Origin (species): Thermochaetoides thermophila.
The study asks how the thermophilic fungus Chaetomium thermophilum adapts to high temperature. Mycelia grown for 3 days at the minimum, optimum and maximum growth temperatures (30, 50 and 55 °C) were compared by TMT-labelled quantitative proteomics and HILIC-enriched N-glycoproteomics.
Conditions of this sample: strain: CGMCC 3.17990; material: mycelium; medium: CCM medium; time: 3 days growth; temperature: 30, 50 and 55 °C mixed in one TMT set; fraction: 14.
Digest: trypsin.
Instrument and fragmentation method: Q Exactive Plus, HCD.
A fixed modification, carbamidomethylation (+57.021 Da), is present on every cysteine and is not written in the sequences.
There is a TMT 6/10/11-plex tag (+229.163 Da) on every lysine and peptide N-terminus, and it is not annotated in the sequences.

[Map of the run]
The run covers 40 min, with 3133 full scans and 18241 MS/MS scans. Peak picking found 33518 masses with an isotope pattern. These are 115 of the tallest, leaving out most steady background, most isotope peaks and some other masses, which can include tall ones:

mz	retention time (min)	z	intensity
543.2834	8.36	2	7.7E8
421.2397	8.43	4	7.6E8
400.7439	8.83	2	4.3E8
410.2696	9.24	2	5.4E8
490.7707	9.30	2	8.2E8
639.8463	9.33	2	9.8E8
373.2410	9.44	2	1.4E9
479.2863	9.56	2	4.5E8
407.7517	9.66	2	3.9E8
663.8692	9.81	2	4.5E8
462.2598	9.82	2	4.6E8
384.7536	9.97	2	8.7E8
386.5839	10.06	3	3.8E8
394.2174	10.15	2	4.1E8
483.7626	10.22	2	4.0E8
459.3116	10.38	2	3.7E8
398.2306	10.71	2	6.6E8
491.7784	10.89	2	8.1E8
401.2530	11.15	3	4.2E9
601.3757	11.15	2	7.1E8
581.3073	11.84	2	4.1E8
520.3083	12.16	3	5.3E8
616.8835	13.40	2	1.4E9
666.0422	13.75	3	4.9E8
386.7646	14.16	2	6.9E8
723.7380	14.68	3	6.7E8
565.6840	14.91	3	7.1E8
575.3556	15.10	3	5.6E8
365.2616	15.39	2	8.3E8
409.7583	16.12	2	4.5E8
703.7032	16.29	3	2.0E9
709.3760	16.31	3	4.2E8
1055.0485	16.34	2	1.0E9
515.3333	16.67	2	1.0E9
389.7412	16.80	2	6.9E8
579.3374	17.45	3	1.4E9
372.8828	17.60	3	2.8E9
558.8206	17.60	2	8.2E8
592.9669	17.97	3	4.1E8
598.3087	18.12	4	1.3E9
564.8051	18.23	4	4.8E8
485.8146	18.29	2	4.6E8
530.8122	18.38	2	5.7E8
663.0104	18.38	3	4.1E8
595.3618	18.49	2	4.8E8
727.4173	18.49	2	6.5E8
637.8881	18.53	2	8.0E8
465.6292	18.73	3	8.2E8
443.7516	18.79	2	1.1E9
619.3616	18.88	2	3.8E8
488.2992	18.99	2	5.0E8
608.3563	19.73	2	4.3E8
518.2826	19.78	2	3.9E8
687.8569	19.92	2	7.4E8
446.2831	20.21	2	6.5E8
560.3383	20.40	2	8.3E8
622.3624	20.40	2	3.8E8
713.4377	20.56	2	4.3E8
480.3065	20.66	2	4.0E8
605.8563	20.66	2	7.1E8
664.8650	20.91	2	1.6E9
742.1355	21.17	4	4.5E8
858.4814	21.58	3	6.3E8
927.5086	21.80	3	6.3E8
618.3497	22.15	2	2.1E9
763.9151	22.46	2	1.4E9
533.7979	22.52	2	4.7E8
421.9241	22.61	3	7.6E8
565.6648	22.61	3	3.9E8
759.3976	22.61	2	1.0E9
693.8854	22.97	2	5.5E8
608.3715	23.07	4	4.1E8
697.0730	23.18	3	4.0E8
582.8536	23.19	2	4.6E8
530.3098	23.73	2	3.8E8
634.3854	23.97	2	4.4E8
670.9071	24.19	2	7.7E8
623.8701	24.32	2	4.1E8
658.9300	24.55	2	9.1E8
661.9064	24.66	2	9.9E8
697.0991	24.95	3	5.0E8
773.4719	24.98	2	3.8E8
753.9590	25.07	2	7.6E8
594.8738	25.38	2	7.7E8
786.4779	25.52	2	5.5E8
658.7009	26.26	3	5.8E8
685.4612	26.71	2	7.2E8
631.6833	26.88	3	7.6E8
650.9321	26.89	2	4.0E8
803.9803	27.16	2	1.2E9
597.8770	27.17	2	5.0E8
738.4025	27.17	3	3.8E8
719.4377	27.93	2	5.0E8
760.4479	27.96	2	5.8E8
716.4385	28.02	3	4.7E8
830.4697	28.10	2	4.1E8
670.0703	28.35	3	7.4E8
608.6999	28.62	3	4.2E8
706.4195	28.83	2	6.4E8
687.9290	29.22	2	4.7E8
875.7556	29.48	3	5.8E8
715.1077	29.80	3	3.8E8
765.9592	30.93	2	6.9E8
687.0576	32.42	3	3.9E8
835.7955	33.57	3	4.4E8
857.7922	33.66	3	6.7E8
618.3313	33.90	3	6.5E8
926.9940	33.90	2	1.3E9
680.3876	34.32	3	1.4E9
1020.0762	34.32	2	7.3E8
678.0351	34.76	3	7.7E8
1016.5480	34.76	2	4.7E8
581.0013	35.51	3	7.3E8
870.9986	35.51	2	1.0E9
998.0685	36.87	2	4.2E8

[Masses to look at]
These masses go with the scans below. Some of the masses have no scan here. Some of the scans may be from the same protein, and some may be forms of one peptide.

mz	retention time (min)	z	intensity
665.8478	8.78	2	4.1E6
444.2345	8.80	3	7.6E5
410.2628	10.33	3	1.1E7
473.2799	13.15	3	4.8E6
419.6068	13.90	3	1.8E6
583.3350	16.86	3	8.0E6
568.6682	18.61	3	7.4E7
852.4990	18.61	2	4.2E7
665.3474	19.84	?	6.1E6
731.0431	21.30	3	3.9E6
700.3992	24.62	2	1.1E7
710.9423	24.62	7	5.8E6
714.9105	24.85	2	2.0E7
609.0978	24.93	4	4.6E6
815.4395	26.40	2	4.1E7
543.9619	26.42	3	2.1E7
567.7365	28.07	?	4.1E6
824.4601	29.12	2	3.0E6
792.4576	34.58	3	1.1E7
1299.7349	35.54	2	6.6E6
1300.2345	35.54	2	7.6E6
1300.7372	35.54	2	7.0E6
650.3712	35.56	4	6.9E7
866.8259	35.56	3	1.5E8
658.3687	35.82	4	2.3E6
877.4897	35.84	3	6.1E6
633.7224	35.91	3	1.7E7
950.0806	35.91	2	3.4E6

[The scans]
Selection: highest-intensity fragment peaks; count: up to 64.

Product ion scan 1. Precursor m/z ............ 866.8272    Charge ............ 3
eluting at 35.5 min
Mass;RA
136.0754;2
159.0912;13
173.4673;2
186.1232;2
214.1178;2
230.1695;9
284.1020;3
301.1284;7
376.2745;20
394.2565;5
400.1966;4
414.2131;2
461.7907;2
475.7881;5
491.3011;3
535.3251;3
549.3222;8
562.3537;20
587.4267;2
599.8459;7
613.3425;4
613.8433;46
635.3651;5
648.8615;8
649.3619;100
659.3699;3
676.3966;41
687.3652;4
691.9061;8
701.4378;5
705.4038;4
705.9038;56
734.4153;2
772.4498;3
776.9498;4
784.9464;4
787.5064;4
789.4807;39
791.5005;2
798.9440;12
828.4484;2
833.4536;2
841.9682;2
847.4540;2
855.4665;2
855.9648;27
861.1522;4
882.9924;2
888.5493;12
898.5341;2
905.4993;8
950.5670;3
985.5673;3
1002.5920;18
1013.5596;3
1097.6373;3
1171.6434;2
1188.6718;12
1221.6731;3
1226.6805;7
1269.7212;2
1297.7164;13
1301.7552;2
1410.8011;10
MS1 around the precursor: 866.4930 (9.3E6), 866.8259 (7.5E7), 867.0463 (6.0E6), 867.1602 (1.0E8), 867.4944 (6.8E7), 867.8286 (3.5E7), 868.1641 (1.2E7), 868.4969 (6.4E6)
Peak identities: 649.3619 -> b7^2, 705.9038 -> b8^2, 613.8433 -> b6^2, 676.3966 -> y3, 789.4807 -> y4, 855.9648 -> b10^2, 376.2745 -> y1, 562.3537 -> y2, 1002.5920 -> y6, 1297.7164 -> b7, 159.0912 -> imm(W), 1188.6718 -> y7, 888.5493 -> y5, 798.9440 -> b9^2, 1410.8011 -> b8, 230.1695 -> whole tag, 549.3222 -> b5^2, 905.4993 -> b11^2, 301.1284 -> int WN, 1226.6805 -> b6, 475.7881 -> b4^2, 394.2565 -> b3^2, 861.1522 -> prec-NH3^3, 787.5064 -> b3, 400.1966 -> int WNV, 659.3699 -> y3-NH3, 985.5673 -> y6-NH3, 772.4498 -> y4-NH3, 950.5670 -> b4, 1097.6373 -> b5, 1171.6434 -> y7-NH3, 587.4267 -> b1, 136.0754 -> imm(Y), 186.1232 -> int NV-CO, 414.2131 -> int IWN, 1269.7212 -> a7, 1301.7552 -> y8, 214.1178 -> int NV, 847.4540 -> b10-NH3^2
Candidate peptides:
* KAEYFEAIWNVINWK (prob. 99%)

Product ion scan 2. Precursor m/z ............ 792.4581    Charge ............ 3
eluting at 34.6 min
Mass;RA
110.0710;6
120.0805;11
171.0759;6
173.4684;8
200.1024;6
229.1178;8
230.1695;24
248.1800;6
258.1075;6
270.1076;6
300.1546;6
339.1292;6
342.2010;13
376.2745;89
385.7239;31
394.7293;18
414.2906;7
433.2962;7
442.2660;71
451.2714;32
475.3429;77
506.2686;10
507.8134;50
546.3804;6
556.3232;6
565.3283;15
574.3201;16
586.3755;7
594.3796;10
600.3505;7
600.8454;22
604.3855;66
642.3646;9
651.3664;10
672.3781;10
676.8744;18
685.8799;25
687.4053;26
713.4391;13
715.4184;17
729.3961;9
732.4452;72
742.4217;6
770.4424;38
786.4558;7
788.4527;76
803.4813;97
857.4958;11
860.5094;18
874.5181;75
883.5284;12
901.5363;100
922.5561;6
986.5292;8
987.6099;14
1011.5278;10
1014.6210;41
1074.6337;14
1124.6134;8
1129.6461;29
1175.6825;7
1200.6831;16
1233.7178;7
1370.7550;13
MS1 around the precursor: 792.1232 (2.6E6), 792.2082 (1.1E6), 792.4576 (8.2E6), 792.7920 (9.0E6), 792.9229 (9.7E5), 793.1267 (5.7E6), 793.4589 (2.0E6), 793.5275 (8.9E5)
Peak identities: 901.5363 -> b6, 803.4813 -> y5, 376.2745 -> y1, 475.3429 -> y2, 788.4527 -> b5, 874.5181 -> y6, 732.4452 -> y4, 604.3855 -> y3, 1014.6210 -> b7, 770.4424 -> b5-H2O, 1129.6461 -> b8, 687.4053 -> b4, 230.1695 -> whole tag, 715.4184 -> y4-NH3, 1200.6831 -> b9, 574.3201 -> b3, 987.6099 -> y7, 1074.6337 -> y8, 1370.7550 -> b11-H2O, 342.2010 -> int LID, 883.5284 -> b6-H2O, 857.4958 -> y6-NH3, 229.1178 -> int ID, 1175.6825 -> y9, 414.2906 -> b2, 786.4558 -> prec-H2O^3, 586.3755 -> y3-H2O, 300.1546 -> int IDA, 200.1024 -> int AQ, 258.1075 -> int QE
Candidate peptides:
* LACLTLIDATSLAAQEVK (prob. 99%)

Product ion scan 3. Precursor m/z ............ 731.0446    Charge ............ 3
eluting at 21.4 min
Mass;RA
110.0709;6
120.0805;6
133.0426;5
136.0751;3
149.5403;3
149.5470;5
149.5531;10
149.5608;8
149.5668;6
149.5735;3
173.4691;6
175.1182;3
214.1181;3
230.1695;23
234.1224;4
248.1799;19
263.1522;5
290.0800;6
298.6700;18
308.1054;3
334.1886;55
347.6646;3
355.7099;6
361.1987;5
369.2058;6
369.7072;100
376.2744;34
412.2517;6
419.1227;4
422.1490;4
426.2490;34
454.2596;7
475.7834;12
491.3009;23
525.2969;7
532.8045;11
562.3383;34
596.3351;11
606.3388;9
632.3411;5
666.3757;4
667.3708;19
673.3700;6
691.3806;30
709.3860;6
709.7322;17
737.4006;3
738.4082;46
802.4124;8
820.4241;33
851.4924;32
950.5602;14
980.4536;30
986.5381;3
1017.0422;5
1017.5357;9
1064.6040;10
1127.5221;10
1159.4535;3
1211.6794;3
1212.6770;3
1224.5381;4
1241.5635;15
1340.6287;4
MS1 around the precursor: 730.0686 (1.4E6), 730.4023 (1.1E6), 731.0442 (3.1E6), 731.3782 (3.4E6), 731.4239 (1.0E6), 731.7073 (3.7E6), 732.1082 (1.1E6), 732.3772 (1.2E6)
Peak identities: 369.7072 -> b6^2, 334.1886 -> b5^2, 738.4082 -> b6, 562.3383 -> y3, 376.2744 -> y1, 426.2490 -> b7^2, 820.4241 -> y5, 851.4924 -> b7, 691.3806 -> y4, 980.4536 -> y6, 491.3009 -> y2, 230.1695 -> whole tag, 667.3708 -> b5, 298.6700 -> b4^2, 1241.5635 -> y8, 950.5602 -> b8, 475.7834 -> b8^2, 596.3351 -> b4, 532.8045 -> b9^2, 1127.5221 -> y7, 1064.6040 -> b9, 606.3388 -> b10^2, 802.4124 -> y5-H2O, 525.2969 -> b3, 454.2596 -> b2, 673.3700 -> y4-H2O, 120.0805 -> imm(F), 290.0800 -> int CE, 110.0709 -> imm(H), 263.1522 -> b3^2, 133.0426 -> imm(C(cam)), 419.1227 -> int CEE, 1340.6287 -> y9, 422.1490 -> int NFC, 1224.5381 -> y8-NH3, 214.1181 -> int VN, 1212.6770 -> b10 M+1, 1211.6794 -> b10, 308.1054 -> int FC
Candidate peptides:
* SHAAAALVNFCEEADK (prob. 99%)

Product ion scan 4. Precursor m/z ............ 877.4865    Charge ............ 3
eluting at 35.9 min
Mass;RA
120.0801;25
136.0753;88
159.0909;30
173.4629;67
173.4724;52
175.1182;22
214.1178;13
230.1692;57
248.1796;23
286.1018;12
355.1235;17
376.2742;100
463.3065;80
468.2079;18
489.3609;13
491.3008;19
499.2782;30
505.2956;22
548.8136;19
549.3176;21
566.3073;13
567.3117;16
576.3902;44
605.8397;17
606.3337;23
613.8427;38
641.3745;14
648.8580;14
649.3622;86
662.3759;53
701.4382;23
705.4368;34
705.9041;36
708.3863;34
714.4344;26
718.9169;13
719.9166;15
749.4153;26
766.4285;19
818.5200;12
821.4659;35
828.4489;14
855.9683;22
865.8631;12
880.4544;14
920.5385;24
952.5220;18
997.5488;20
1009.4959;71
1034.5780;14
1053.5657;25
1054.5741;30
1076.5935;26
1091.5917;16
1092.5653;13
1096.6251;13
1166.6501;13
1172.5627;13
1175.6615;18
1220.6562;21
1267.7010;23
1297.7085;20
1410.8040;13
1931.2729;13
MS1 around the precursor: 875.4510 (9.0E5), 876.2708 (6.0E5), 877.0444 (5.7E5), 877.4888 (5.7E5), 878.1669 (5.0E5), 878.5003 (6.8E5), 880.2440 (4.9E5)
Compared with scan 1, the neutral mass is about 31.98 Da heavier. The peaks in common include scan 1's b5^2, b6^2, b7, b7^2, b8, b8^2, b10^2 and y1. Shifted by that mass: that scan's y3 to 708.3863, y4 to 821.4659, y5 to 920.5385, y6 to 1034.5780, y7 to 1220.6562.
Peak identities: 376.2742 -> y1, 136.0753 -> imm(Y), 649.3622 -> b7^2, 230.1692 -> whole tag, 613.8427 -> b6^2, 705.9041 -> b8^2, 821.4659 -> y4, 708.3863 -> y3, 159.0909 -> imm(W), 120.0801 -> imm(F), 920.5385 -> y5, 855.9683 -> b10^2, 549.3176 -> b5^2, 1220.6562 -> y7, 1297.7085 -> b7, 1034.5780 -> y6, 1410.8040 -> b8
Candidate peptides:
* KAEYFEAIWNVINW(+31.99)K (prob. 90%)

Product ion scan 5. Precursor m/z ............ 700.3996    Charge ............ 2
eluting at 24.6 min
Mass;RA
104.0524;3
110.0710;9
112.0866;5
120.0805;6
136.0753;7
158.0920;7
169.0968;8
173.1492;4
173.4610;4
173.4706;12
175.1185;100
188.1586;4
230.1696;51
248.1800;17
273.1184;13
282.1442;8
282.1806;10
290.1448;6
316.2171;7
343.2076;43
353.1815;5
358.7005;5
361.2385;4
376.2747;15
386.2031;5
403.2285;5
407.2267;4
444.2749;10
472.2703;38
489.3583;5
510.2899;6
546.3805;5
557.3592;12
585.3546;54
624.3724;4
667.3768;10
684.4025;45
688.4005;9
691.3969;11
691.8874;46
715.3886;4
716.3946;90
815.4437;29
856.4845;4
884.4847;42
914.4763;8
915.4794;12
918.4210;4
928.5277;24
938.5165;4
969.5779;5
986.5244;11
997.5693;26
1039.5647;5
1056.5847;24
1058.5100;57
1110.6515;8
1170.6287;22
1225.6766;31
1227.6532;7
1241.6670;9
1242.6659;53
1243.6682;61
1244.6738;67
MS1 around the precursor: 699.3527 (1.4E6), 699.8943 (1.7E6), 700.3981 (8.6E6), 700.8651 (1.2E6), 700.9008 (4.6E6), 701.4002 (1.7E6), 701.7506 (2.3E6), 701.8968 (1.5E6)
Peak identities: 175.1185 -> y1, 716.3946 -> b4, 585.3546 -> b3, 230.1696 -> whole tag, 691.8874 -> prec-NH3^2, 684.4025 -> y6, 884.4847 -> b6, 472.2703 -> b2, 1225.6766 -> b9, 815.4437 -> y7, 997.5693 -> b7, 1056.5847 -> y9, 928.5277 -> y8, 273.1184 -> y2-NH3, 557.3592 -> a3, 691.3969 -> prec-H2O^2, 667.3768 -> y6-NH3, 444.2749 -> a2, 282.1806 -> int PAL, 688.4005 -> a4, 169.0968 -> int PA, 1110.6515 -> b8, 316.2171 -> a1, 158.0920 -> y1-NH3, 510.2899 -> int PALID, 290.1448 -> y2, 969.5779 -> a7, 112.0866 -> imm(R-NH3), 386.2031 -> y3-NH3, 403.2285 -> y3, 1039.5647 -> y9-NH3, 856.4845 -> a6, 104.0524 -> imm(M)
Candidate peptides:
* NQLMPALIDR (prob. 99%)

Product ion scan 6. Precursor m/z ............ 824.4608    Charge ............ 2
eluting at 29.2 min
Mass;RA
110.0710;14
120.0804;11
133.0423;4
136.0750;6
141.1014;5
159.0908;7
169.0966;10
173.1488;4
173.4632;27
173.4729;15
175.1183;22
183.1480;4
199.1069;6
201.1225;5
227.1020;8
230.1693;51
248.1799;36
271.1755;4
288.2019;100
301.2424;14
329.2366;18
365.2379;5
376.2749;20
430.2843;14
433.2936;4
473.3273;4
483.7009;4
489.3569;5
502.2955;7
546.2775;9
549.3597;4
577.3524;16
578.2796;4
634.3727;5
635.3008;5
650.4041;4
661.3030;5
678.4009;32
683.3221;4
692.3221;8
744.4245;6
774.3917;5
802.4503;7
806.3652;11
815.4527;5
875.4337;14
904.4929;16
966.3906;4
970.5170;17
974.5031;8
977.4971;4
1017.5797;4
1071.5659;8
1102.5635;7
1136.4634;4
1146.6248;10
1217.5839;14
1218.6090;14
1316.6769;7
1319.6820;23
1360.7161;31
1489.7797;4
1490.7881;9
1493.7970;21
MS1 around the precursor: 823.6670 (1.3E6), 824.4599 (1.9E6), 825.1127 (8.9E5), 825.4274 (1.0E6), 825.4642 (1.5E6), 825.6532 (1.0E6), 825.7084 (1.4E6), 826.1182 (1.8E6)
Peak identities: 288.2019 -> y2, 230.1693 -> whole tag, 678.4009 -> b4, 1360.7161 -> b10, 1319.6820 -> y11, 175.1183 -> y1, 329.2366 -> b1, 970.5170 -> y8, 577.3524 -> b3, 904.4929 -> b6, 301.2424 -> a1, 430.2843 -> b2, 120.0804 -> imm(F), 1146.6248 -> b8, 1071.5659 -> y9, 227.1020 -> int PE, 502.2955 -> y4, 199.1069 -> int TP, 744.4245 -> y6, 815.4527 -> prec-H2O^2, 1017.5797 -> b7, 683.3221 -> int PEIEVD, 650.4041 -> a4, 549.3597 -> a3, 271.1755 -> y2-NH3
Candidate peptides:
* VTFTPEIEVDIR (prob. 99%)

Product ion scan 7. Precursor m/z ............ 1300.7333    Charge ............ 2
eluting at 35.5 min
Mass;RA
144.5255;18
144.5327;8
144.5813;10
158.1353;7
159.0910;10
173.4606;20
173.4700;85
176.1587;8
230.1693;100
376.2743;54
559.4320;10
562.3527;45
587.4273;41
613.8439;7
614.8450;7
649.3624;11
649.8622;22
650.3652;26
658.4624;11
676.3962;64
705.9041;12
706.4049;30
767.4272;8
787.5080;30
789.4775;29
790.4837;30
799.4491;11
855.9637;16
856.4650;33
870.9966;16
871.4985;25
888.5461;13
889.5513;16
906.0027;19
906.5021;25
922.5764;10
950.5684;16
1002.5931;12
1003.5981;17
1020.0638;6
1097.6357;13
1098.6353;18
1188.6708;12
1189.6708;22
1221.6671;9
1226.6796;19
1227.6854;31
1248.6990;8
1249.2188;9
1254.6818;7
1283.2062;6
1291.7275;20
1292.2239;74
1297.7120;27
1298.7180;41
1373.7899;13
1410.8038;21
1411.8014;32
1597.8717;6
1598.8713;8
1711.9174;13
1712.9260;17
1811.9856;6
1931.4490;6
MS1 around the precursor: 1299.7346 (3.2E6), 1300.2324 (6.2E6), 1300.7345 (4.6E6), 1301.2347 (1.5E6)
Peak identities: 230.1693 -> whole tag, 676.3962 -> y3, 376.2743 -> y1, 562.3527 -> y2, 1298.7180 -> b7 M+1, 587.4273 -> b1, 856.4650 -> b10^2 M+1, 1411.8014 -> b8 M+1, 1227.6854 -> b6 M+1, 706.4049 -> b8^2 M+1, 790.4837 -> y4 M+1, 787.5080 -> b3, 789.4775 -> y4, 1297.7120 -> b7, 650.3652 -> b7^2 M+2, 1189.6708 -> y7 M+1, 649.8622 -> b7^2 M+1, 1410.8038 -> b8, 1226.6796 -> b6, 1098.6353 -> b5 M+1, 1003.5981 -> y6 M+1, 855.9637 -> b10^2, 950.5684 -> b4, 889.5513 -> y5 M+1, 888.5461 -> y5, 1097.6357 -> b5, 1188.6708 -> y7, 705.9041 -> b8^2, 1002.5931 -> y6, 649.3624 -> b7^2, 658.4624 -> b2, 159.0910 -> imm(W), 922.5764 -> a4, 559.4320 -> a1
Candidate peptides:
* KAEYFEAIWNVINWK with an M+2 precursor (prob. 85%)
* KAEYFEAIWN(+0.98)VINWK with an M+1 precursor (prob. 15%)

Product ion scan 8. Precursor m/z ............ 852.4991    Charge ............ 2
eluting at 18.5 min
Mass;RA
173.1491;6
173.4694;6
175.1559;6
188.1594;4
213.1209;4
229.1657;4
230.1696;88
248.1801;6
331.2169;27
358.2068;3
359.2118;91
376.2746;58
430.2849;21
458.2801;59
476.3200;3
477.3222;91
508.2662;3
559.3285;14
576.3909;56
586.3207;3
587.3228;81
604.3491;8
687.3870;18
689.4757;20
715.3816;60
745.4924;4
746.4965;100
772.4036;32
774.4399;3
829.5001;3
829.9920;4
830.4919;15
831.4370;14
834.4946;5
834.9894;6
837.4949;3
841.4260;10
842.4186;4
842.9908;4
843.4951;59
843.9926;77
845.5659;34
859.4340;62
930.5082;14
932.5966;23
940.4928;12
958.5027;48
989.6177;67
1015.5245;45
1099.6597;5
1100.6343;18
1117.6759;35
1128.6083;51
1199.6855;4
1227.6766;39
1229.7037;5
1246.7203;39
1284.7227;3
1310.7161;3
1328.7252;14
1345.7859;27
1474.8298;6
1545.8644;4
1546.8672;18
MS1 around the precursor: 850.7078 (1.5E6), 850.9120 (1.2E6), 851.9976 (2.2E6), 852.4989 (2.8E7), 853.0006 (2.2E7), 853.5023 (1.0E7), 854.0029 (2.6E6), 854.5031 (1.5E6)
Peak identities: 746.4965 -> y5, 477.3222 -> y2, 359.2118 -> b1, 230.1696 -> whole tag, 587.3228 -> b3, 843.9926 -> prec-NH3^2, 989.6177 -> y8, 859.4340 -> b6, 715.3816 -> b4, 458.2801 -> b2, 843.4951 -> prec-H2O^2, 376.2746 -> y1, 576.3909 -> y3, 1128.6083 -> b9, 958.5027 -> b7, 1015.5245 -> b8, 1246.7203 -> y10, 1227.6766 -> b10, 1117.6759 -> y9, 845.5659 -> y6, 772.4036 -> b5, 331.2169 -> a1, 1345.7859 -> y11, 932.5966 -> y7, 430.2849 -> a2, 689.4757 -> y4, 687.3870 -> a4, 1328.7252 -> b11, 559.3285 -> a3, 930.5082 -> a7, 831.4370 -> a6, 940.4928 -> b7-H2O, 841.4260 -> b6-H2O, 1099.6597 -> y9-H2O, 1199.6855 -> a10, 1310.7161 -> b11-H2O
Candidate peptides:
* EVEQGSVGLVTK (prob. 99%)

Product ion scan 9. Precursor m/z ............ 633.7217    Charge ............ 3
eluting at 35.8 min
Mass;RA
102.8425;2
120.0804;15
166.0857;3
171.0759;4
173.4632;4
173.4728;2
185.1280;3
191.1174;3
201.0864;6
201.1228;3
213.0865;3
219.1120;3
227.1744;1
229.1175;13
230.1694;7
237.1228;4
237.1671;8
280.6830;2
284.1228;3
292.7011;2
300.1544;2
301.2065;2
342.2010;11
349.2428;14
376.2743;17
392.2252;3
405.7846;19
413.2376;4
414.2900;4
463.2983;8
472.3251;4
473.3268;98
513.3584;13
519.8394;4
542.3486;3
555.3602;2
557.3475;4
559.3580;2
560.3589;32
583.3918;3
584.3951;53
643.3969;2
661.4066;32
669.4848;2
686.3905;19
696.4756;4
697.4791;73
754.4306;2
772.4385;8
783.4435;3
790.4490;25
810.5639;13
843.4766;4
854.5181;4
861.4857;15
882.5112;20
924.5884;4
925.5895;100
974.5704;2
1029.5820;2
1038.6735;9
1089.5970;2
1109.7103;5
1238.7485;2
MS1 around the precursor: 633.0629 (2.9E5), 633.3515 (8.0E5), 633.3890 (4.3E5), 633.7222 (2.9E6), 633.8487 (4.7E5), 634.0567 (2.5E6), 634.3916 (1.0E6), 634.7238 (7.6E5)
Peak identities: 925.5895 -> b7, 473.3268 -> y2, 697.4791 -> b5, 584.3951 -> b4, 560.3589 -> y3, 661.4066 -> y4, 790.4490 -> y5, 376.2743 -> y1, 861.4857 -> y6, 810.5639 -> b6, 229.1175 -> int ID, 513.3584 -> b3, 342.2010 -> int LID, 1038.6735 -> b8, 772.4385 -> y5-H2O, 237.1671 -> y2^2, 230.1694 -> whole tag, 201.0864 -> int AE, 1109.7103 -> b9, 413.2376 -> int ALID, 414.2900 -> b2, 843.4766 -> y6-H2O, 201.1228 -> int ID-CO, 185.1280 -> int AL, 542.3486 -> y3-H2O, 1089.5970 -> y8, 1238.7485 -> b10, 974.5704 -> y7, 643.3969 -> y4-H2O, 300.1544 -> int DLA, 301.2065 -> b1, 669.4848 -> a5, 280.6830 -> y3^2, 227.1744 -> int LI
Candidate peptides:
* ALVALIDLAETSPK (prob. 99%)

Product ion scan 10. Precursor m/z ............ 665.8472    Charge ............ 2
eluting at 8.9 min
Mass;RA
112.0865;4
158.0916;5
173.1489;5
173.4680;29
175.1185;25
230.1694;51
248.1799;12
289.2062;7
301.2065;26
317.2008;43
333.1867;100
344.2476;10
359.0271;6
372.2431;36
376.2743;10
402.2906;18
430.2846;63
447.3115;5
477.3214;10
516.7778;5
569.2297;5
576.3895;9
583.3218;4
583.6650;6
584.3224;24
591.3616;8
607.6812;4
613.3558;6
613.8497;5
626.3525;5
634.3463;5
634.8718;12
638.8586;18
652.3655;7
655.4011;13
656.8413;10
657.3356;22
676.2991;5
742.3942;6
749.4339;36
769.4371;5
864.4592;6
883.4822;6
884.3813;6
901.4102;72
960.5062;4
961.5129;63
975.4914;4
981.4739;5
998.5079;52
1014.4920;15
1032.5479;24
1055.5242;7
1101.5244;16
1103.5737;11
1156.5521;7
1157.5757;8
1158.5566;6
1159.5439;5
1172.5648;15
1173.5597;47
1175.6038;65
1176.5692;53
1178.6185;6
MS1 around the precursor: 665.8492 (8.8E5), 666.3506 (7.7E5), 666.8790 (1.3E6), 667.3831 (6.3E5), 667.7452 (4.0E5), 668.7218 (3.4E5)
Peak identities: 333.1867 -> y3, 901.4102 -> y8, 430.2846 -> b2, 998.5079 -> b7, 230.1694 -> whole tag, 317.2008 -> b1, 175.1185 -> y1, 657.3356 -> prec-NH3^2, 402.2906 -> a2, 1014.4920 -> y9, 655.4011 -> b4, 656.8413 -> prec-H2O^2, 1055.5242 -> b8, 289.2062 -> a1, 884.3813 -> y8-NH3, 883.4822 -> b6, 676.2991 -> y6, 158.0916 -> y1-NH3, 569.2297 -> int PQNND, 769.4371 -> b5, 981.4739 -> b7-NH3, 112.0865 -> imm(R-NH3)
Candidate peptides:
* SLPQNNDGTR (prob. 99%)

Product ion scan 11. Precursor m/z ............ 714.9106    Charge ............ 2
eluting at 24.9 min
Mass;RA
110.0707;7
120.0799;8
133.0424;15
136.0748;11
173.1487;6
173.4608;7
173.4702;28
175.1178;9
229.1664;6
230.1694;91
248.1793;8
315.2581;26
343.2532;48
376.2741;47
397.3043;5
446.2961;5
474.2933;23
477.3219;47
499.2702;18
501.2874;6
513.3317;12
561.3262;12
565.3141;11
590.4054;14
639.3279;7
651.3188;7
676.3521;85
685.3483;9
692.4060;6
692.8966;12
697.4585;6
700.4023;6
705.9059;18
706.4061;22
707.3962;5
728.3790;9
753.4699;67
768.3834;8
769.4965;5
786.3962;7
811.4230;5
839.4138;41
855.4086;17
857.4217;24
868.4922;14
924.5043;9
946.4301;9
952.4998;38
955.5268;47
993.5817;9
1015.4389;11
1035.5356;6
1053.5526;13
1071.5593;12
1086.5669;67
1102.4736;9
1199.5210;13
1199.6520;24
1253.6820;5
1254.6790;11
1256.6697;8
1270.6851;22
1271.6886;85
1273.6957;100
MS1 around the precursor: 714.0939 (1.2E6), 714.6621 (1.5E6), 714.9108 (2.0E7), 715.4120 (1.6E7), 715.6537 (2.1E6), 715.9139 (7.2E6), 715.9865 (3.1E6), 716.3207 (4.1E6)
Peak identities: 230.1694 -> whole tag, 676.3521 -> b4, 753.4699 -> y4, 1086.5669 -> y7, 343.2532 -> b1, 955.5268 -> y6, 477.3219 -> y2, 376.2741 -> y1, 839.4138 -> b5, 952.4998 -> b6, 315.2581 -> a1, 474.2933 -> b2, 706.4061 -> prec-H2O^2 M+1, 705.9059 -> prec-H2O^2, 868.4922 -> y5, 590.4054 -> y3, 1053.5526 -> b7, 561.3262 -> b3, 136.0748 -> imm(Y), 924.5043 -> a6, 1035.5356 -> b7-H2O, 811.4230 -> a5, 446.2961 -> a2
Candidate peptides:
* LMSDYITK (prob. 99%)

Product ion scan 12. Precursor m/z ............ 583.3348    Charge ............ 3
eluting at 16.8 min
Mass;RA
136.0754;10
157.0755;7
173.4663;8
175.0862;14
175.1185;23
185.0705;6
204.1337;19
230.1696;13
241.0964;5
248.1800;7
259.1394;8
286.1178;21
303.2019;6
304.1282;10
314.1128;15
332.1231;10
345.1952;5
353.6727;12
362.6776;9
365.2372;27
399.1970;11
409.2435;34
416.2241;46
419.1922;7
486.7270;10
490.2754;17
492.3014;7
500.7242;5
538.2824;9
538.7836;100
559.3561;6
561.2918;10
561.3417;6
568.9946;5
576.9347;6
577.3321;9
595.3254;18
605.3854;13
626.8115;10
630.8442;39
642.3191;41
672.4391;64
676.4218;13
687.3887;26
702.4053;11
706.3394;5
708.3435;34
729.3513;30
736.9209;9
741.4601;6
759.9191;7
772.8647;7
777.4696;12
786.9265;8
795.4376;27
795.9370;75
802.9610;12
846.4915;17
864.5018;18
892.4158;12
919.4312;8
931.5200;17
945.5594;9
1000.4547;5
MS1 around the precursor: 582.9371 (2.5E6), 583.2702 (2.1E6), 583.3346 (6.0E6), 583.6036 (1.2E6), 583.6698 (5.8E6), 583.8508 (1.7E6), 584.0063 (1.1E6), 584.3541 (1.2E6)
Peak identities: 538.7836 -> b6^2, 672.4391 -> y6, 630.8442 -> b8^2, 409.2435 -> b3^2, 687.3887 -> b9^2, 175.1185 -> y1, 595.3254 -> b7^2, 931.5200 -> y9, 230.1696 -> whole tag, 702.4053 -> y11^2, 736.9209 -> b10^2, 577.3321 -> prec-H2O^3, 259.1394 -> y2-NH3, 559.3561 -> y5, 345.1952 -> b1
Candidate peptides:
* DKDSGN(+0.98)LAIVTR (prob. 98%)

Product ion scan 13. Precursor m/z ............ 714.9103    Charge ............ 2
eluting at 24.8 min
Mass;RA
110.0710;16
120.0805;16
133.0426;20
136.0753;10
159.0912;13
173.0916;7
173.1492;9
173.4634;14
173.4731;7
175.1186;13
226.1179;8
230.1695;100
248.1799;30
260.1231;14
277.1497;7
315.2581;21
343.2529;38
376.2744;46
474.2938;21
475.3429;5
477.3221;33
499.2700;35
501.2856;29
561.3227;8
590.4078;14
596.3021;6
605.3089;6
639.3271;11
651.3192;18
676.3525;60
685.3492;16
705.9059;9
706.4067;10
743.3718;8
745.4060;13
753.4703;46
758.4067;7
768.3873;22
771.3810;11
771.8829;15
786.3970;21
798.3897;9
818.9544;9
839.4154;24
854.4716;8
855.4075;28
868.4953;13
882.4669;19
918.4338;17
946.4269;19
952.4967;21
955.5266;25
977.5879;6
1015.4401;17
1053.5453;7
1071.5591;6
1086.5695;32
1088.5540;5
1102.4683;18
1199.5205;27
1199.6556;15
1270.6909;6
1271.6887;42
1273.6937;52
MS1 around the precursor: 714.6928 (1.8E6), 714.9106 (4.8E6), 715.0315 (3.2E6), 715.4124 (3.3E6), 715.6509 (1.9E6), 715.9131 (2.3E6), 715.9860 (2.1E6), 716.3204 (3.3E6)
Same precursor as scan 11 and at about the same time. Shared peaks include scan 11's b7, y1, y2, y3, y4, y5, y6 and y7.
Peak identities: 230.1695 -> whole tag, 676.3525 -> b4, 376.2744 -> y1, 753.4703 -> y4, 343.2529 -> b1, 477.3221 -> y2, 1086.5695 -> y7, 955.5266 -> y6, 839.4154 -> b5, 315.2581 -> a1, 952.4967 -> b6, 474.2938 -> b2, 590.4078 -> y3, 868.4953 -> y5, 136.0753 -> imm(Y), 706.4067 -> prec-H2O^2 M+1, 705.9059 -> prec-H2O^2, 561.3227 -> b3, 1053.5453 -> b7
Candidate peptides:
* LMSDYITK (prob. 99%)

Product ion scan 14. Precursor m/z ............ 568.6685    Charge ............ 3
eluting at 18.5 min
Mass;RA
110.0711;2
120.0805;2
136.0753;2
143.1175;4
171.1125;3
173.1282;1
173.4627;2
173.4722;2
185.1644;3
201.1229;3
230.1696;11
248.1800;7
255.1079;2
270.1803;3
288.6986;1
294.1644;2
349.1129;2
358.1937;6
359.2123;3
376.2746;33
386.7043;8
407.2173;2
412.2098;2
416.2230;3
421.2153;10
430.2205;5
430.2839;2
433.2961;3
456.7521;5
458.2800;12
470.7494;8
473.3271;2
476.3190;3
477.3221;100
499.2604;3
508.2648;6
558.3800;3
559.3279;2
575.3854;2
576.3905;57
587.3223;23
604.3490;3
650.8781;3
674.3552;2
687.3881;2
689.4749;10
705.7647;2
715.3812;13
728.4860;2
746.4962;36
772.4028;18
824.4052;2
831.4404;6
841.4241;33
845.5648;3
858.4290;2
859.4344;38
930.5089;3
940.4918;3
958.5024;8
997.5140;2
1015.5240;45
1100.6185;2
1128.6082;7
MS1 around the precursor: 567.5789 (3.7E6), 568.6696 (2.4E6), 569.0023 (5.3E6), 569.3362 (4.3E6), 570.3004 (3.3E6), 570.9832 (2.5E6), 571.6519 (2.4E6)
Same neutral mass as scan 8, at another charge and at about the same time. Recurring here: that scan's b8, b9, y1, y2, y3, y4, y5 and y6.
Peak identities: 477.3221 -> y2, 576.3905 -> y3, 1015.5240 -> b8, 859.4344 -> b6, 746.4962 -> y5, 841.4241 -> b6-H2O, 376.2746 -> y1, 587.3223 -> b3, 772.4028 -> b5, 715.3812 -> b4, 458.2800 -> b2, 230.1696 -> whole tag, 689.4749 -> y4, 958.5024 -> b7, 1128.6082 -> b9, 831.4404 -> a6, 143.1175 -> int GL-CO, 940.4918 -> b7-H2O, 359.2123 -> b1, 171.1125 -> int GL, 845.5648 -> y6, 930.5089 -> a7, 270.1803 -> int VGL, 201.1229 -> int VT, 558.3800 -> y3-H2O, 728.4860 -> y5-H2O, 430.2839 -> a2, 559.3279 -> a3, 997.5140 -> b8-H2O, 687.3881 -> a4, 1100.6185 -> a9, 288.6986 -> y3^2, 173.1282 -> int VT-CO
Candidate peptides:
* EVEQGSVGLVTK (prob. 99%)

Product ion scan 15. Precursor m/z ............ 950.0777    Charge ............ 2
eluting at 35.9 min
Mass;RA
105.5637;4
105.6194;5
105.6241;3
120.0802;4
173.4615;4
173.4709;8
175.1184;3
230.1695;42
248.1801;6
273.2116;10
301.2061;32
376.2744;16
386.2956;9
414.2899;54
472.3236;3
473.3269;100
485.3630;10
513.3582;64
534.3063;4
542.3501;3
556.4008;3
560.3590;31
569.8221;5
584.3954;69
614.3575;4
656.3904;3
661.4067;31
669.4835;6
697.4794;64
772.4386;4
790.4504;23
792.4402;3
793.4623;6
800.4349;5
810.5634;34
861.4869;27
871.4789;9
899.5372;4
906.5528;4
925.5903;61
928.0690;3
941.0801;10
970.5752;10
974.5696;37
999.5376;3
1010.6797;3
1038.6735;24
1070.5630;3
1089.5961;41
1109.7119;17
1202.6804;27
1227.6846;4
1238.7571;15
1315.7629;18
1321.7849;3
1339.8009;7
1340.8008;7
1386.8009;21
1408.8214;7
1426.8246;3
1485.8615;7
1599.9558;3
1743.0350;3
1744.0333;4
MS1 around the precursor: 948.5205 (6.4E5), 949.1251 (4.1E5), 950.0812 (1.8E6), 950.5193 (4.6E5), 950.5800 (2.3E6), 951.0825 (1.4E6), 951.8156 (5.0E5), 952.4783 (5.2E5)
Same neutral mass as scan 9, at another charge and at about the same time. The peaks in common include that scan's y1, y2, y3, y4, y5, y6, y7 and y8.
Peak identities: 473.3269 -> y2, 584.3954 -> b4, 697.4794 -> b5, 513.3582 -> b3, 925.5903 -> b7, 414.2899 -> b2, 230.1695 -> whole tag, 1089.5961 -> y8, 974.5696 -> y7, 810.5634 -> b6, 301.2061 -> b1, 560.3590 -> y3, 661.4067 -> y4, 861.4869 -> y6, 1202.6804 -> y9, 1038.6735 -> b8, 790.4504 -> y5, 1386.8009 -> y11, 1315.7629 -> y10, 1109.7119 -> b9, 376.2744 -> y1, 1238.7571 -> b10, 273.2116 -> a1, 941.0801 -> prec-H2O^2, 485.3630 -> a3, 386.2956 -> a2, 1485.8615 -> y12, 1340.8008 -> b11 M+1, 1408.8214 -> b12-H2O, 1339.8009 -> b11, 669.4835 -> a5, 772.4386 -> y5-H2O, 542.3501 -> y3-H2O, 1321.7849 -> b11-H2O, 1426.8246 -> b12, 556.4008 -> a4, 1010.6797 -> a8
Candidate peptides:
* ALVALIDLAETSPK (prob. 99%)

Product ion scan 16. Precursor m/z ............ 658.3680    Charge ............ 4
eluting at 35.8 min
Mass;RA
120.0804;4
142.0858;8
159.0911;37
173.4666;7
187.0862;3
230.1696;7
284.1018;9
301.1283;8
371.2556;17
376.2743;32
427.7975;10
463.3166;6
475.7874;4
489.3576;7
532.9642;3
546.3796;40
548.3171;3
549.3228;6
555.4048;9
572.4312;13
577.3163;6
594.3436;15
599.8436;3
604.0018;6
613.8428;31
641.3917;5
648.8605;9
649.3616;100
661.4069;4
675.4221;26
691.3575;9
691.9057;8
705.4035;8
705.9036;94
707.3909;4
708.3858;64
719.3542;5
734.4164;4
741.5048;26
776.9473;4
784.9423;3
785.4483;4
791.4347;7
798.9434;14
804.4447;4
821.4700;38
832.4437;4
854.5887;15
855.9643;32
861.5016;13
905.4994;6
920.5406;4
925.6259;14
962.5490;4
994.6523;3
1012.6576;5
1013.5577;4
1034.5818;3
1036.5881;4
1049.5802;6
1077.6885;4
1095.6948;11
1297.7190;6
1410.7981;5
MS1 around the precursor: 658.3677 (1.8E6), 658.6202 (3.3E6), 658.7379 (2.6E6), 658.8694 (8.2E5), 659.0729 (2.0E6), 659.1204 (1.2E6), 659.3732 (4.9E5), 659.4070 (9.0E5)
Same neutral mass as scan 4, in a different charge state and at about the same time. Shared peaks include that scan's b8, b8^2, b10^2, y1, y3, y4, y5 and y6.
Peak identities: 649.3616 -> b7^2, 705.9036 -> b8^2, 708.3858 -> y3, 821.4700 -> y4, 159.0911 -> imm(W), 855.9643 -> b10^2, 376.2743 -> y1, 613.8428 -> b6^2, 594.3436 -> y2, 798.9434 -> b9^2, 691.3575 -> y3-NH3, 301.1283 -> int WN, 230.1696 -> whole tag, 577.3163 -> y2-NH3, 905.4994 -> b11^2, 1297.7190 -> b7, 549.3228 -> b5^2, 1410.7981 -> b8, 920.5406 -> y5, 832.4437 -> y11-NH3^2, 120.0804 -> imm(F), 475.7874 -> b4^2, 804.4447 -> y4-NH3, 1034.5818 -> y6
Candidate peptides:
* KAEYFEAIWNVINW(+31.99)K (prob. 90%)

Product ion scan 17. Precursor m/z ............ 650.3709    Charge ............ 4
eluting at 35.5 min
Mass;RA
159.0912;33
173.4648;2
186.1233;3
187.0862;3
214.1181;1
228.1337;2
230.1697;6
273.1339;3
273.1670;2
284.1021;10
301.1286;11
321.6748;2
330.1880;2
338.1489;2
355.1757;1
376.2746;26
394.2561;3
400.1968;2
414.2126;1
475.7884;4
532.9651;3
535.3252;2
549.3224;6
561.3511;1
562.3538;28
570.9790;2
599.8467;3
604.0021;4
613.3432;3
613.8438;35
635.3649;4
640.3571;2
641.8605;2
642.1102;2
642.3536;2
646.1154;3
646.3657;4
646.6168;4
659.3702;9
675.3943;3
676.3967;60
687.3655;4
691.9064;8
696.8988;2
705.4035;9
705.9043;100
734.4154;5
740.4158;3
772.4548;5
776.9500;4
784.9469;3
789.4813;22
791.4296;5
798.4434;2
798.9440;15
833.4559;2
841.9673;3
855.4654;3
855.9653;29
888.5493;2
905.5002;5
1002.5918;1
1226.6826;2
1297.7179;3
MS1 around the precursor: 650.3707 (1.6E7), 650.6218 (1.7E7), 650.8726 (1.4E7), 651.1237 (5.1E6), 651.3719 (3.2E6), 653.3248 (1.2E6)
The same neutral mass as scan 1, in a different charge state and at about the same time. Shared peaks include scan 1's b10^2, b11^2, y1, y2, y3, y4, y5 and y6.
Peak identities: 705.9043 -> b8^2, 676.3967 -> y3, 613.8438 -> b6^2, 159.0912 -> imm(W), 855.9653 -> b10^2, 562.3538 -> y2, 376.2746 -> y1, 789.4813 -> y4, 798.9440 -> b9^2, 301.1286 -> int WN, 659.3702 -> y3-NH3, 230.1697 -> whole tag, 549.3224 -> b5^2, 772.4548 -> y4-NH3, 905.5002 -> b11^2, 646.3657 -> prec-NH3^4 M+1, 646.6168 -> prec-NH3^4 M+2, 475.7884 -> b4^2, 646.1154 -> prec-NH3^4, 1297.7179 -> b7, 186.1233 -> int NV-CO, 394.2561 -> b3^2, 273.1339 -> int WN-CO, 888.5493 -> y5, 228.1337 -> int IN, 330.1880 -> y3-NH3^2, 273.1670 -> y2-NH3^2, 1226.6826 -> b6, 696.8988 -> b8-H2O^2, 400.1968 -> int WNV, 640.3571 -> b7-H2O^2, 214.1181 -> int NV, 414.2126 -> int IWN, 1002.5918 -> y6
Candidate peptides:
* KAEYFEAIWNVINWK (prob. 99%)

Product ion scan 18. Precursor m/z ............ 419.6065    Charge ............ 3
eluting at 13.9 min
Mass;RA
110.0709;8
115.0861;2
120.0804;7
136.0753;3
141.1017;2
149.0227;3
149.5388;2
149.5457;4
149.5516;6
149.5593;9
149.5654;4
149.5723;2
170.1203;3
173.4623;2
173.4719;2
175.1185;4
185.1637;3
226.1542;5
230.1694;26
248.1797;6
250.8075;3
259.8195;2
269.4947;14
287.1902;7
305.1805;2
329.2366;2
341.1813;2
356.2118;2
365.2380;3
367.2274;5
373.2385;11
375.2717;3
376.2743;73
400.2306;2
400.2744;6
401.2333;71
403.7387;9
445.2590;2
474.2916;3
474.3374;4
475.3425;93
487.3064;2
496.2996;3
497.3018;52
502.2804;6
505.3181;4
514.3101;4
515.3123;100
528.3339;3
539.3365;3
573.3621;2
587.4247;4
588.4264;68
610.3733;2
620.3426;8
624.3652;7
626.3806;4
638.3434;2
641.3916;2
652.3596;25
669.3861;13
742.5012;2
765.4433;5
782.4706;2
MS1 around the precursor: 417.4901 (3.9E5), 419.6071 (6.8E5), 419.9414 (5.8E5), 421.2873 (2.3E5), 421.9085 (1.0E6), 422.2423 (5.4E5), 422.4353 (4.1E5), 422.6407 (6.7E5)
Peak identities: 475.3425 -> y2, 376.2743 -> y1, 588.4264 -> y3, 230.1694 -> whole tag, 400.2744 -> b2, 487.3064 -> a3, 742.5012 -> y5
Candidate peptides:
* AVDPGLVK (prob. 80%)

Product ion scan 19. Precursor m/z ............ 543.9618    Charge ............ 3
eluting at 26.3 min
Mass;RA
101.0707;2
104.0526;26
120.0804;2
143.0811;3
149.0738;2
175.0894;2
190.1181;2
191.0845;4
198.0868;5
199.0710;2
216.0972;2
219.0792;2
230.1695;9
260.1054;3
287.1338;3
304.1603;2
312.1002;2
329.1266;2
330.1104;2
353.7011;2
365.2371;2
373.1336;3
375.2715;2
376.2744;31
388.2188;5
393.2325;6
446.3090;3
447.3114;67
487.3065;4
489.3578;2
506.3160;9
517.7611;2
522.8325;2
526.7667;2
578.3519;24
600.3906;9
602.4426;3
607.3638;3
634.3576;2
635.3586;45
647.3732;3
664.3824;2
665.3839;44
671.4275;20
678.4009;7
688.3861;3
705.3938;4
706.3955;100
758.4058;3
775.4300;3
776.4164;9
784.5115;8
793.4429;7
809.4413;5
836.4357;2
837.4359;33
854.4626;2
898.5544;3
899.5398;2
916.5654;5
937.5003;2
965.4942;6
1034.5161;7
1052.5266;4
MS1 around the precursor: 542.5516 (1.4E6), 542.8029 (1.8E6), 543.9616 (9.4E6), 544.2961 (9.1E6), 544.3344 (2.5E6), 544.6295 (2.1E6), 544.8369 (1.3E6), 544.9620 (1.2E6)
Peak identities: 706.3955 -> b4, 447.3114 -> y2, 635.3586 -> b3, 665.3839 -> y4, 837.4359 -> b5, 376.2744 -> y1, 104.0526 -> imm(M), 578.3519 -> y3, 506.3160 -> b2, 776.4164 -> y5-NH3, 230.1695 -> whole tag, 1034.5161 -> b7-H2O, 793.4429 -> y5, 678.4009 -> a4, 393.2325 -> b1, 965.4942 -> b6, 809.4413 -> a5, 198.0868 -> int QS-H2O, 388.2188 -> y5-H2O^2, 1052.5266 -> b7, 191.0845 -> int SM-CO, 260.1054 -> int MQ, 607.3638 -> a3, 775.4300 -> y5-H2O, 688.3861 -> b4-H2O, 647.3732 -> y4-H2O, 216.0972 -> int QS, 101.0707 -> imm(Q), 365.2371 -> a1, 937.5003 -> a6, 219.0792 -> int SM
Candidate peptides:
* YLEAMQSMAK (prob. 99%)

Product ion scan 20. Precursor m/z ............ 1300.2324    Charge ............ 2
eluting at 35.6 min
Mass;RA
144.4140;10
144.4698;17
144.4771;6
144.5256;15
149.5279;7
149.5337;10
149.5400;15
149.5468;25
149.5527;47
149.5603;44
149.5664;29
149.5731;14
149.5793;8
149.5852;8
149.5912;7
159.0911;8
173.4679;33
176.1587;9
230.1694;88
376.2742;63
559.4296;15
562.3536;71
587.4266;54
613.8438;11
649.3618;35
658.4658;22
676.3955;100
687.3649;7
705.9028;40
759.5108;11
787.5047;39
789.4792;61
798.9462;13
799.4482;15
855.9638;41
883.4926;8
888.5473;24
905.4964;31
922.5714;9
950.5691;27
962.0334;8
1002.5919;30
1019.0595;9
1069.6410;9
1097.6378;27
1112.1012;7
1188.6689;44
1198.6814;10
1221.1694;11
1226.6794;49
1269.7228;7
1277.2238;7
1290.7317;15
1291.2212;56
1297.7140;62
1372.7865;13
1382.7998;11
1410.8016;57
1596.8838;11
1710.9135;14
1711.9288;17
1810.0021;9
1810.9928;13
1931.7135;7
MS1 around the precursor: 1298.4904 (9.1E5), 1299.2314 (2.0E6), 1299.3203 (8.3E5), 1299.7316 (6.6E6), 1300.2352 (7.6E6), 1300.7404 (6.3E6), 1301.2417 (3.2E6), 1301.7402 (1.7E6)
Peak identities: 676.3955 -> y3, 230.1694 -> whole tag, 562.3536 -> y2, 376.2742 -> y1, 1297.7140 -> b7, 789.4792 -> y4, 1410.8016 -> b8, 1291.2212 -> prec-NH3^2, 587.4266 -> b1, 1226.6794 -> b6, 1188.6689 -> y7, 855.9638 -> b10^2, 705.9028 -> b8^2, 787.5047 -> b3, 649.3618 -> b7^2, 905.4964 -> b11^2, 1002.5919 -> y6, 1097.6378 -> b5, 950.5691 -> b4, 888.5473 -> y5, 658.4658 -> b2, 1711.9288 -> b10 M+1, 559.4296 -> a1, 799.4482 -> b9^2 M+1, 1290.7317 -> prec-H2O^2, 1710.9135 -> b10, 1810.9928 -> b11 M+1, 1372.7865 -> y9, 798.9462 -> b9^2, 759.5108 -> a3, 1382.7998 -> a8, 1596.8838 -> b9, 1198.6814 -> a6, 1019.0595 -> b13^2, 1810.0021 -> b11, 922.5714 -> a4, 1069.6410 -> a5, 159.0911 -> imm(W), 962.0334 -> b12^2, 1269.7228 -> a7, 1112.1012 -> b14^2
Candidate peptides:
* KAEYFEAIWNVINWK with an M+1 precursor (prob. 99%)

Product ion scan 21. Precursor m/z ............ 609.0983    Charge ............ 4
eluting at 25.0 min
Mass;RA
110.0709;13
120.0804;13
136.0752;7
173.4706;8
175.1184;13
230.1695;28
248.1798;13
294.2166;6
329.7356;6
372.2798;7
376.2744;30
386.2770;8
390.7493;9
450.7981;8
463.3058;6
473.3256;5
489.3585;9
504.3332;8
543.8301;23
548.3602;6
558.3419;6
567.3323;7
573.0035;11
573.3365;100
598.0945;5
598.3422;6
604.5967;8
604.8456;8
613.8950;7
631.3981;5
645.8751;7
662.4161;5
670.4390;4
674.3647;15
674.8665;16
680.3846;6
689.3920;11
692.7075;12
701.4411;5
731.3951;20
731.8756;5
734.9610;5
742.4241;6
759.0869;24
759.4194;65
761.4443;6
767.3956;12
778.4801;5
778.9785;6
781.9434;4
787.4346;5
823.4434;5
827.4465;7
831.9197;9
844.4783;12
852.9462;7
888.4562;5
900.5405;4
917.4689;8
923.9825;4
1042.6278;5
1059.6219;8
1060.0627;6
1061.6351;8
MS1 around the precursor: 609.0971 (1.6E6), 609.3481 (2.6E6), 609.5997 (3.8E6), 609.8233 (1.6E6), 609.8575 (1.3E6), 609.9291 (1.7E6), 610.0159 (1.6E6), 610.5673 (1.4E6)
Peak identities: 376.2744 -> y1, 230.1695 -> whole tag, 543.8301 -> b6^2, 674.8665 -> y9^2 M+1, 674.3647 -> y9^2, 120.0804 -> imm(F), 767.3956 -> y11^2, 689.3920 -> b9^2, 831.9197 -> y12^2, 390.7493 -> y4^2, 450.7981 -> b4^2, 604.8456 -> prec-NH3^4, 604.5967 -> prec-H2O^4, 386.2770 -> b3^2, 645.8751 -> b8^2, 827.4465 -> b11^2, 329.7356 -> b2^2, 294.2166 -> b1^2, 680.3846 -> b9-H2O^2, 662.4161 -> y3-NH3, 888.4562 -> y13^2, 731.8756 -> y10^2, 923.9825 -> y14^2
Candidate peptides:
* KAIEADFGSFETFRK (prob. 99%)

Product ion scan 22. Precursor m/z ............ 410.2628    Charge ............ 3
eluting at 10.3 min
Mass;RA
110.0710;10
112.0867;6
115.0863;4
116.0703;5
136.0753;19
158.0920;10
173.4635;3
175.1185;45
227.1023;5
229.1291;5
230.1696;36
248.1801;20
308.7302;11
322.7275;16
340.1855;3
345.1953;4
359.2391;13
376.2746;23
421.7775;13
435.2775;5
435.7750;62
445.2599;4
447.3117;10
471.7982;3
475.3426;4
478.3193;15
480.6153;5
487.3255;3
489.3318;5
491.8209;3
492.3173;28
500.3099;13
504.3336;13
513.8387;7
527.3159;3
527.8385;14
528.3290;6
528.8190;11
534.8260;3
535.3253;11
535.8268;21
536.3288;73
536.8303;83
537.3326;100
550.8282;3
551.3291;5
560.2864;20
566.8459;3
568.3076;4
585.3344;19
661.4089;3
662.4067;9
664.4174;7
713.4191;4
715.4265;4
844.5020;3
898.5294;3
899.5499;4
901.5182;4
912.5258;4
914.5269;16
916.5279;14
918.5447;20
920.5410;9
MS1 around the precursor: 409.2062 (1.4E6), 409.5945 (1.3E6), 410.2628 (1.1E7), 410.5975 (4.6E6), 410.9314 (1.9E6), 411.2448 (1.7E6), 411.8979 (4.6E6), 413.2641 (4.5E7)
Peak identities: 435.7750 -> b4^2, 175.1185 -> y1, 230.1696 -> whole tag, 492.3173 -> b5^2, 585.3344 -> y5, 322.7275 -> b2^2, 527.8385 -> b6^2, 359.2391 -> y3, 158.0920 -> y1-NH3, 112.0867 -> imm(R-NH3), 229.1291 -> y2-NH3, 568.3076 -> y5-NH3, 471.7982 -> y6^2, 340.1855 -> int PEL
Candidate peptides:
* GKPELAR (prob. 99%)

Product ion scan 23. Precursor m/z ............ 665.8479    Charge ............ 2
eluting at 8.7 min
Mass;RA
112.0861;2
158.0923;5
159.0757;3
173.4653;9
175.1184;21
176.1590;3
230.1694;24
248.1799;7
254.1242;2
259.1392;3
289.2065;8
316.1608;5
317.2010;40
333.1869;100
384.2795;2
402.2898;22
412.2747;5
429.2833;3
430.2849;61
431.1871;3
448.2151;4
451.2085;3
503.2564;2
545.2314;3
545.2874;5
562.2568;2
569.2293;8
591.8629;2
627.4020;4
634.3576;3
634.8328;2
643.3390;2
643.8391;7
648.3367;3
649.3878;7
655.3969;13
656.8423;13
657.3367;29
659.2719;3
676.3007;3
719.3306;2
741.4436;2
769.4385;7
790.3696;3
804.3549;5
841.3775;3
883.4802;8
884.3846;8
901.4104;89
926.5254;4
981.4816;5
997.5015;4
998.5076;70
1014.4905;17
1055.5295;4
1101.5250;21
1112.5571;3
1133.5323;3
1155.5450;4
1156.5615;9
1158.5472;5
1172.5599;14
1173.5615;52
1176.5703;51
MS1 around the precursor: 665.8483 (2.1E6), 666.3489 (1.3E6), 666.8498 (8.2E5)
The same precursor as scan 10 and at about the same time. Shared peaks include that scan's b6, b7, b8, y1, y3, y6, y8 and y9.
Peak identities: 333.1869 -> y3, 901.4104 -> y8, 998.5076 -> b7, 430.2849 -> b2, 317.2010 -> b1, 657.3367 -> prec-NH3^2, 230.1694 -> whole tag, 402.2898 -> a2, 175.1184 -> y1, 1014.4905 -> y9, 656.8423 -> prec-H2O^2, 655.3969 -> b4, 569.2293 -> int PQNND, 289.2065 -> a1, 884.3846 -> y8-NH3, 883.4802 -> b6, 769.4385 -> b5, 412.2747 -> b2-H2O, 158.0923 -> y1-NH3, 316.1608 -> y3-NH3, 804.3549 -> y7, 981.4816 -> b7-NH3, 1055.5295 -> b8, 627.4020 -> a4, 448.2151 -> y4, 659.2719 -> y6-NH3, 451.2085 -> y8^2, 159.0757 -> int GT, 545.2314 -> y5-NH3, 676.3007 -> y6, 431.1871 -> y4-NH3, 259.1392 -> y2-NH3, 562.2568 -> y5, 112.0861 -> imm(R-NH3), 741.4436 -> a5
Candidate peptides:
* SLPQNNDGTR (prob. 99%)

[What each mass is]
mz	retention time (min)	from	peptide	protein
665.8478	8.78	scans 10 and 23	SLPQNNDGTR	Trafficking protein particle complex subunit 12 (G0S734)
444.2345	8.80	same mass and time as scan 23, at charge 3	SLPQNNDGTR	Trafficking protein particle complex subunit 12 (G0S734)
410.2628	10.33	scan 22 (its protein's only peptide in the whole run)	GKPELAR	NUP133 (rests on one peptide)
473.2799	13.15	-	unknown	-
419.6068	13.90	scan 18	AVDPGLVK (uncertain)	Prohibitin-like protein (G0RYG3), if the peptide is right
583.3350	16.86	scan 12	DKDSGN(+0.98)LAIVTR	Superoxide dismutase (G0S339)
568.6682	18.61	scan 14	EVEQGSVGLVTK	Prohibitin-like protein (G0RYG3)
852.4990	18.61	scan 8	EVEQGSVGLVTK	Prohibitin-like protein (G0RYG3)
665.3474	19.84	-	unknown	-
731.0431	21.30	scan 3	SHAAAALVNFCEEADK	Importin N-terminal domain-containing protein (G0SB52)
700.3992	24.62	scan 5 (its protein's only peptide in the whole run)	NQLMPALIDR	Importin N-terminal domain-containing protein (G0SGZ5) (rests on one peptide)
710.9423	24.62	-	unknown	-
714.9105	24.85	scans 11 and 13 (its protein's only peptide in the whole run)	LMSDYITK	PWWP domain-containing protein (G0S0B8) (rests on one peptide)
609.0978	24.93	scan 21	KAIEADFGSFETFRK	Superoxide dismutase (G0S339)
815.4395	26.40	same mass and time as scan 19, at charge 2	YLEAMQSMAK	Prohibitin-like protein (G0RYG3)
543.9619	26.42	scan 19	YLEAMQSMAK	Prohibitin-like protein (G0RYG3)
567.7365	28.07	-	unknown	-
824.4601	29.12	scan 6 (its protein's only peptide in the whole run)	VTFTPEIEVDIR	cystathionine gamma-lyase (G0SF78) (rests on one peptide)
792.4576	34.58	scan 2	LACLTLIDATSLAAQEVK	Trafficking protein particle complex subunit 12 (G0S734)
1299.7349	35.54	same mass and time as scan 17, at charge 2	KAEYFEAIWNVINWK	Superoxide dismutase (G0S339)
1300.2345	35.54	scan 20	KAEYFEAIWNVINWK with an M+1 precursor	Superoxide dismutase (G0S339)
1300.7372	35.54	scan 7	KAEYFEAIWNVINWK with an M+2 precursor	Superoxide dismutase (G0S339)
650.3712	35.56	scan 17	KAEYFEAIWNVINWK	Superoxide dismutase (G0S339)
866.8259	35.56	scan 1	KAEYFEAIWNVINWK	Superoxide dismutase (G0S339)
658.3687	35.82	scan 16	KAEYFEAIWNVINW(+31.99)K	Superoxide dismutase (G0S339)
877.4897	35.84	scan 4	KAEYFEAIWNVINW(+31.99)K	Superoxide dismutase (G0S339)
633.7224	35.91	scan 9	ALVALIDLAETSPK	Importin N-terminal domain-containing protein (G0SB52)
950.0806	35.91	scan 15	ALVALIDLAETSPK	Importin N-terminal domain-containing protein (G0SB52)

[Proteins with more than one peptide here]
- Scans 1, 4, 7, 12, 16, 17, 20 and 21: 3 peptides of Superoxide dismutase (CTHT_0019550, G0S339, Chaetomium thermophilum). These scans cover residues 128-142, 162-173 and 204-218 of its 227 residues.
- Scans 2, 10 and 23: 2 peptides of Trafficking protein particle complex subunit 12 (CTHT_0035990, G0S734, Chaetomium thermophilum). These scans cover residues 122-139 and 267-276 of its 423 residues.
- Scans 3, 9 and 15: 2 peptides of Importin N-terminal domain-containing protein (CTHT_0048920, G0SB52, Chaetomium thermophilum). These scans cover residues 243-256 and 470-485 of its 1114 residues.
- Scans 8, 14 and 19: 2 peptides of Prohibitin-like protein (CTHT_0006590, G0RYG3, Chaetomium thermophilum). These scans cover residues 88-99 and 281-290 of its 361 residues. Scan 18 may belong here too.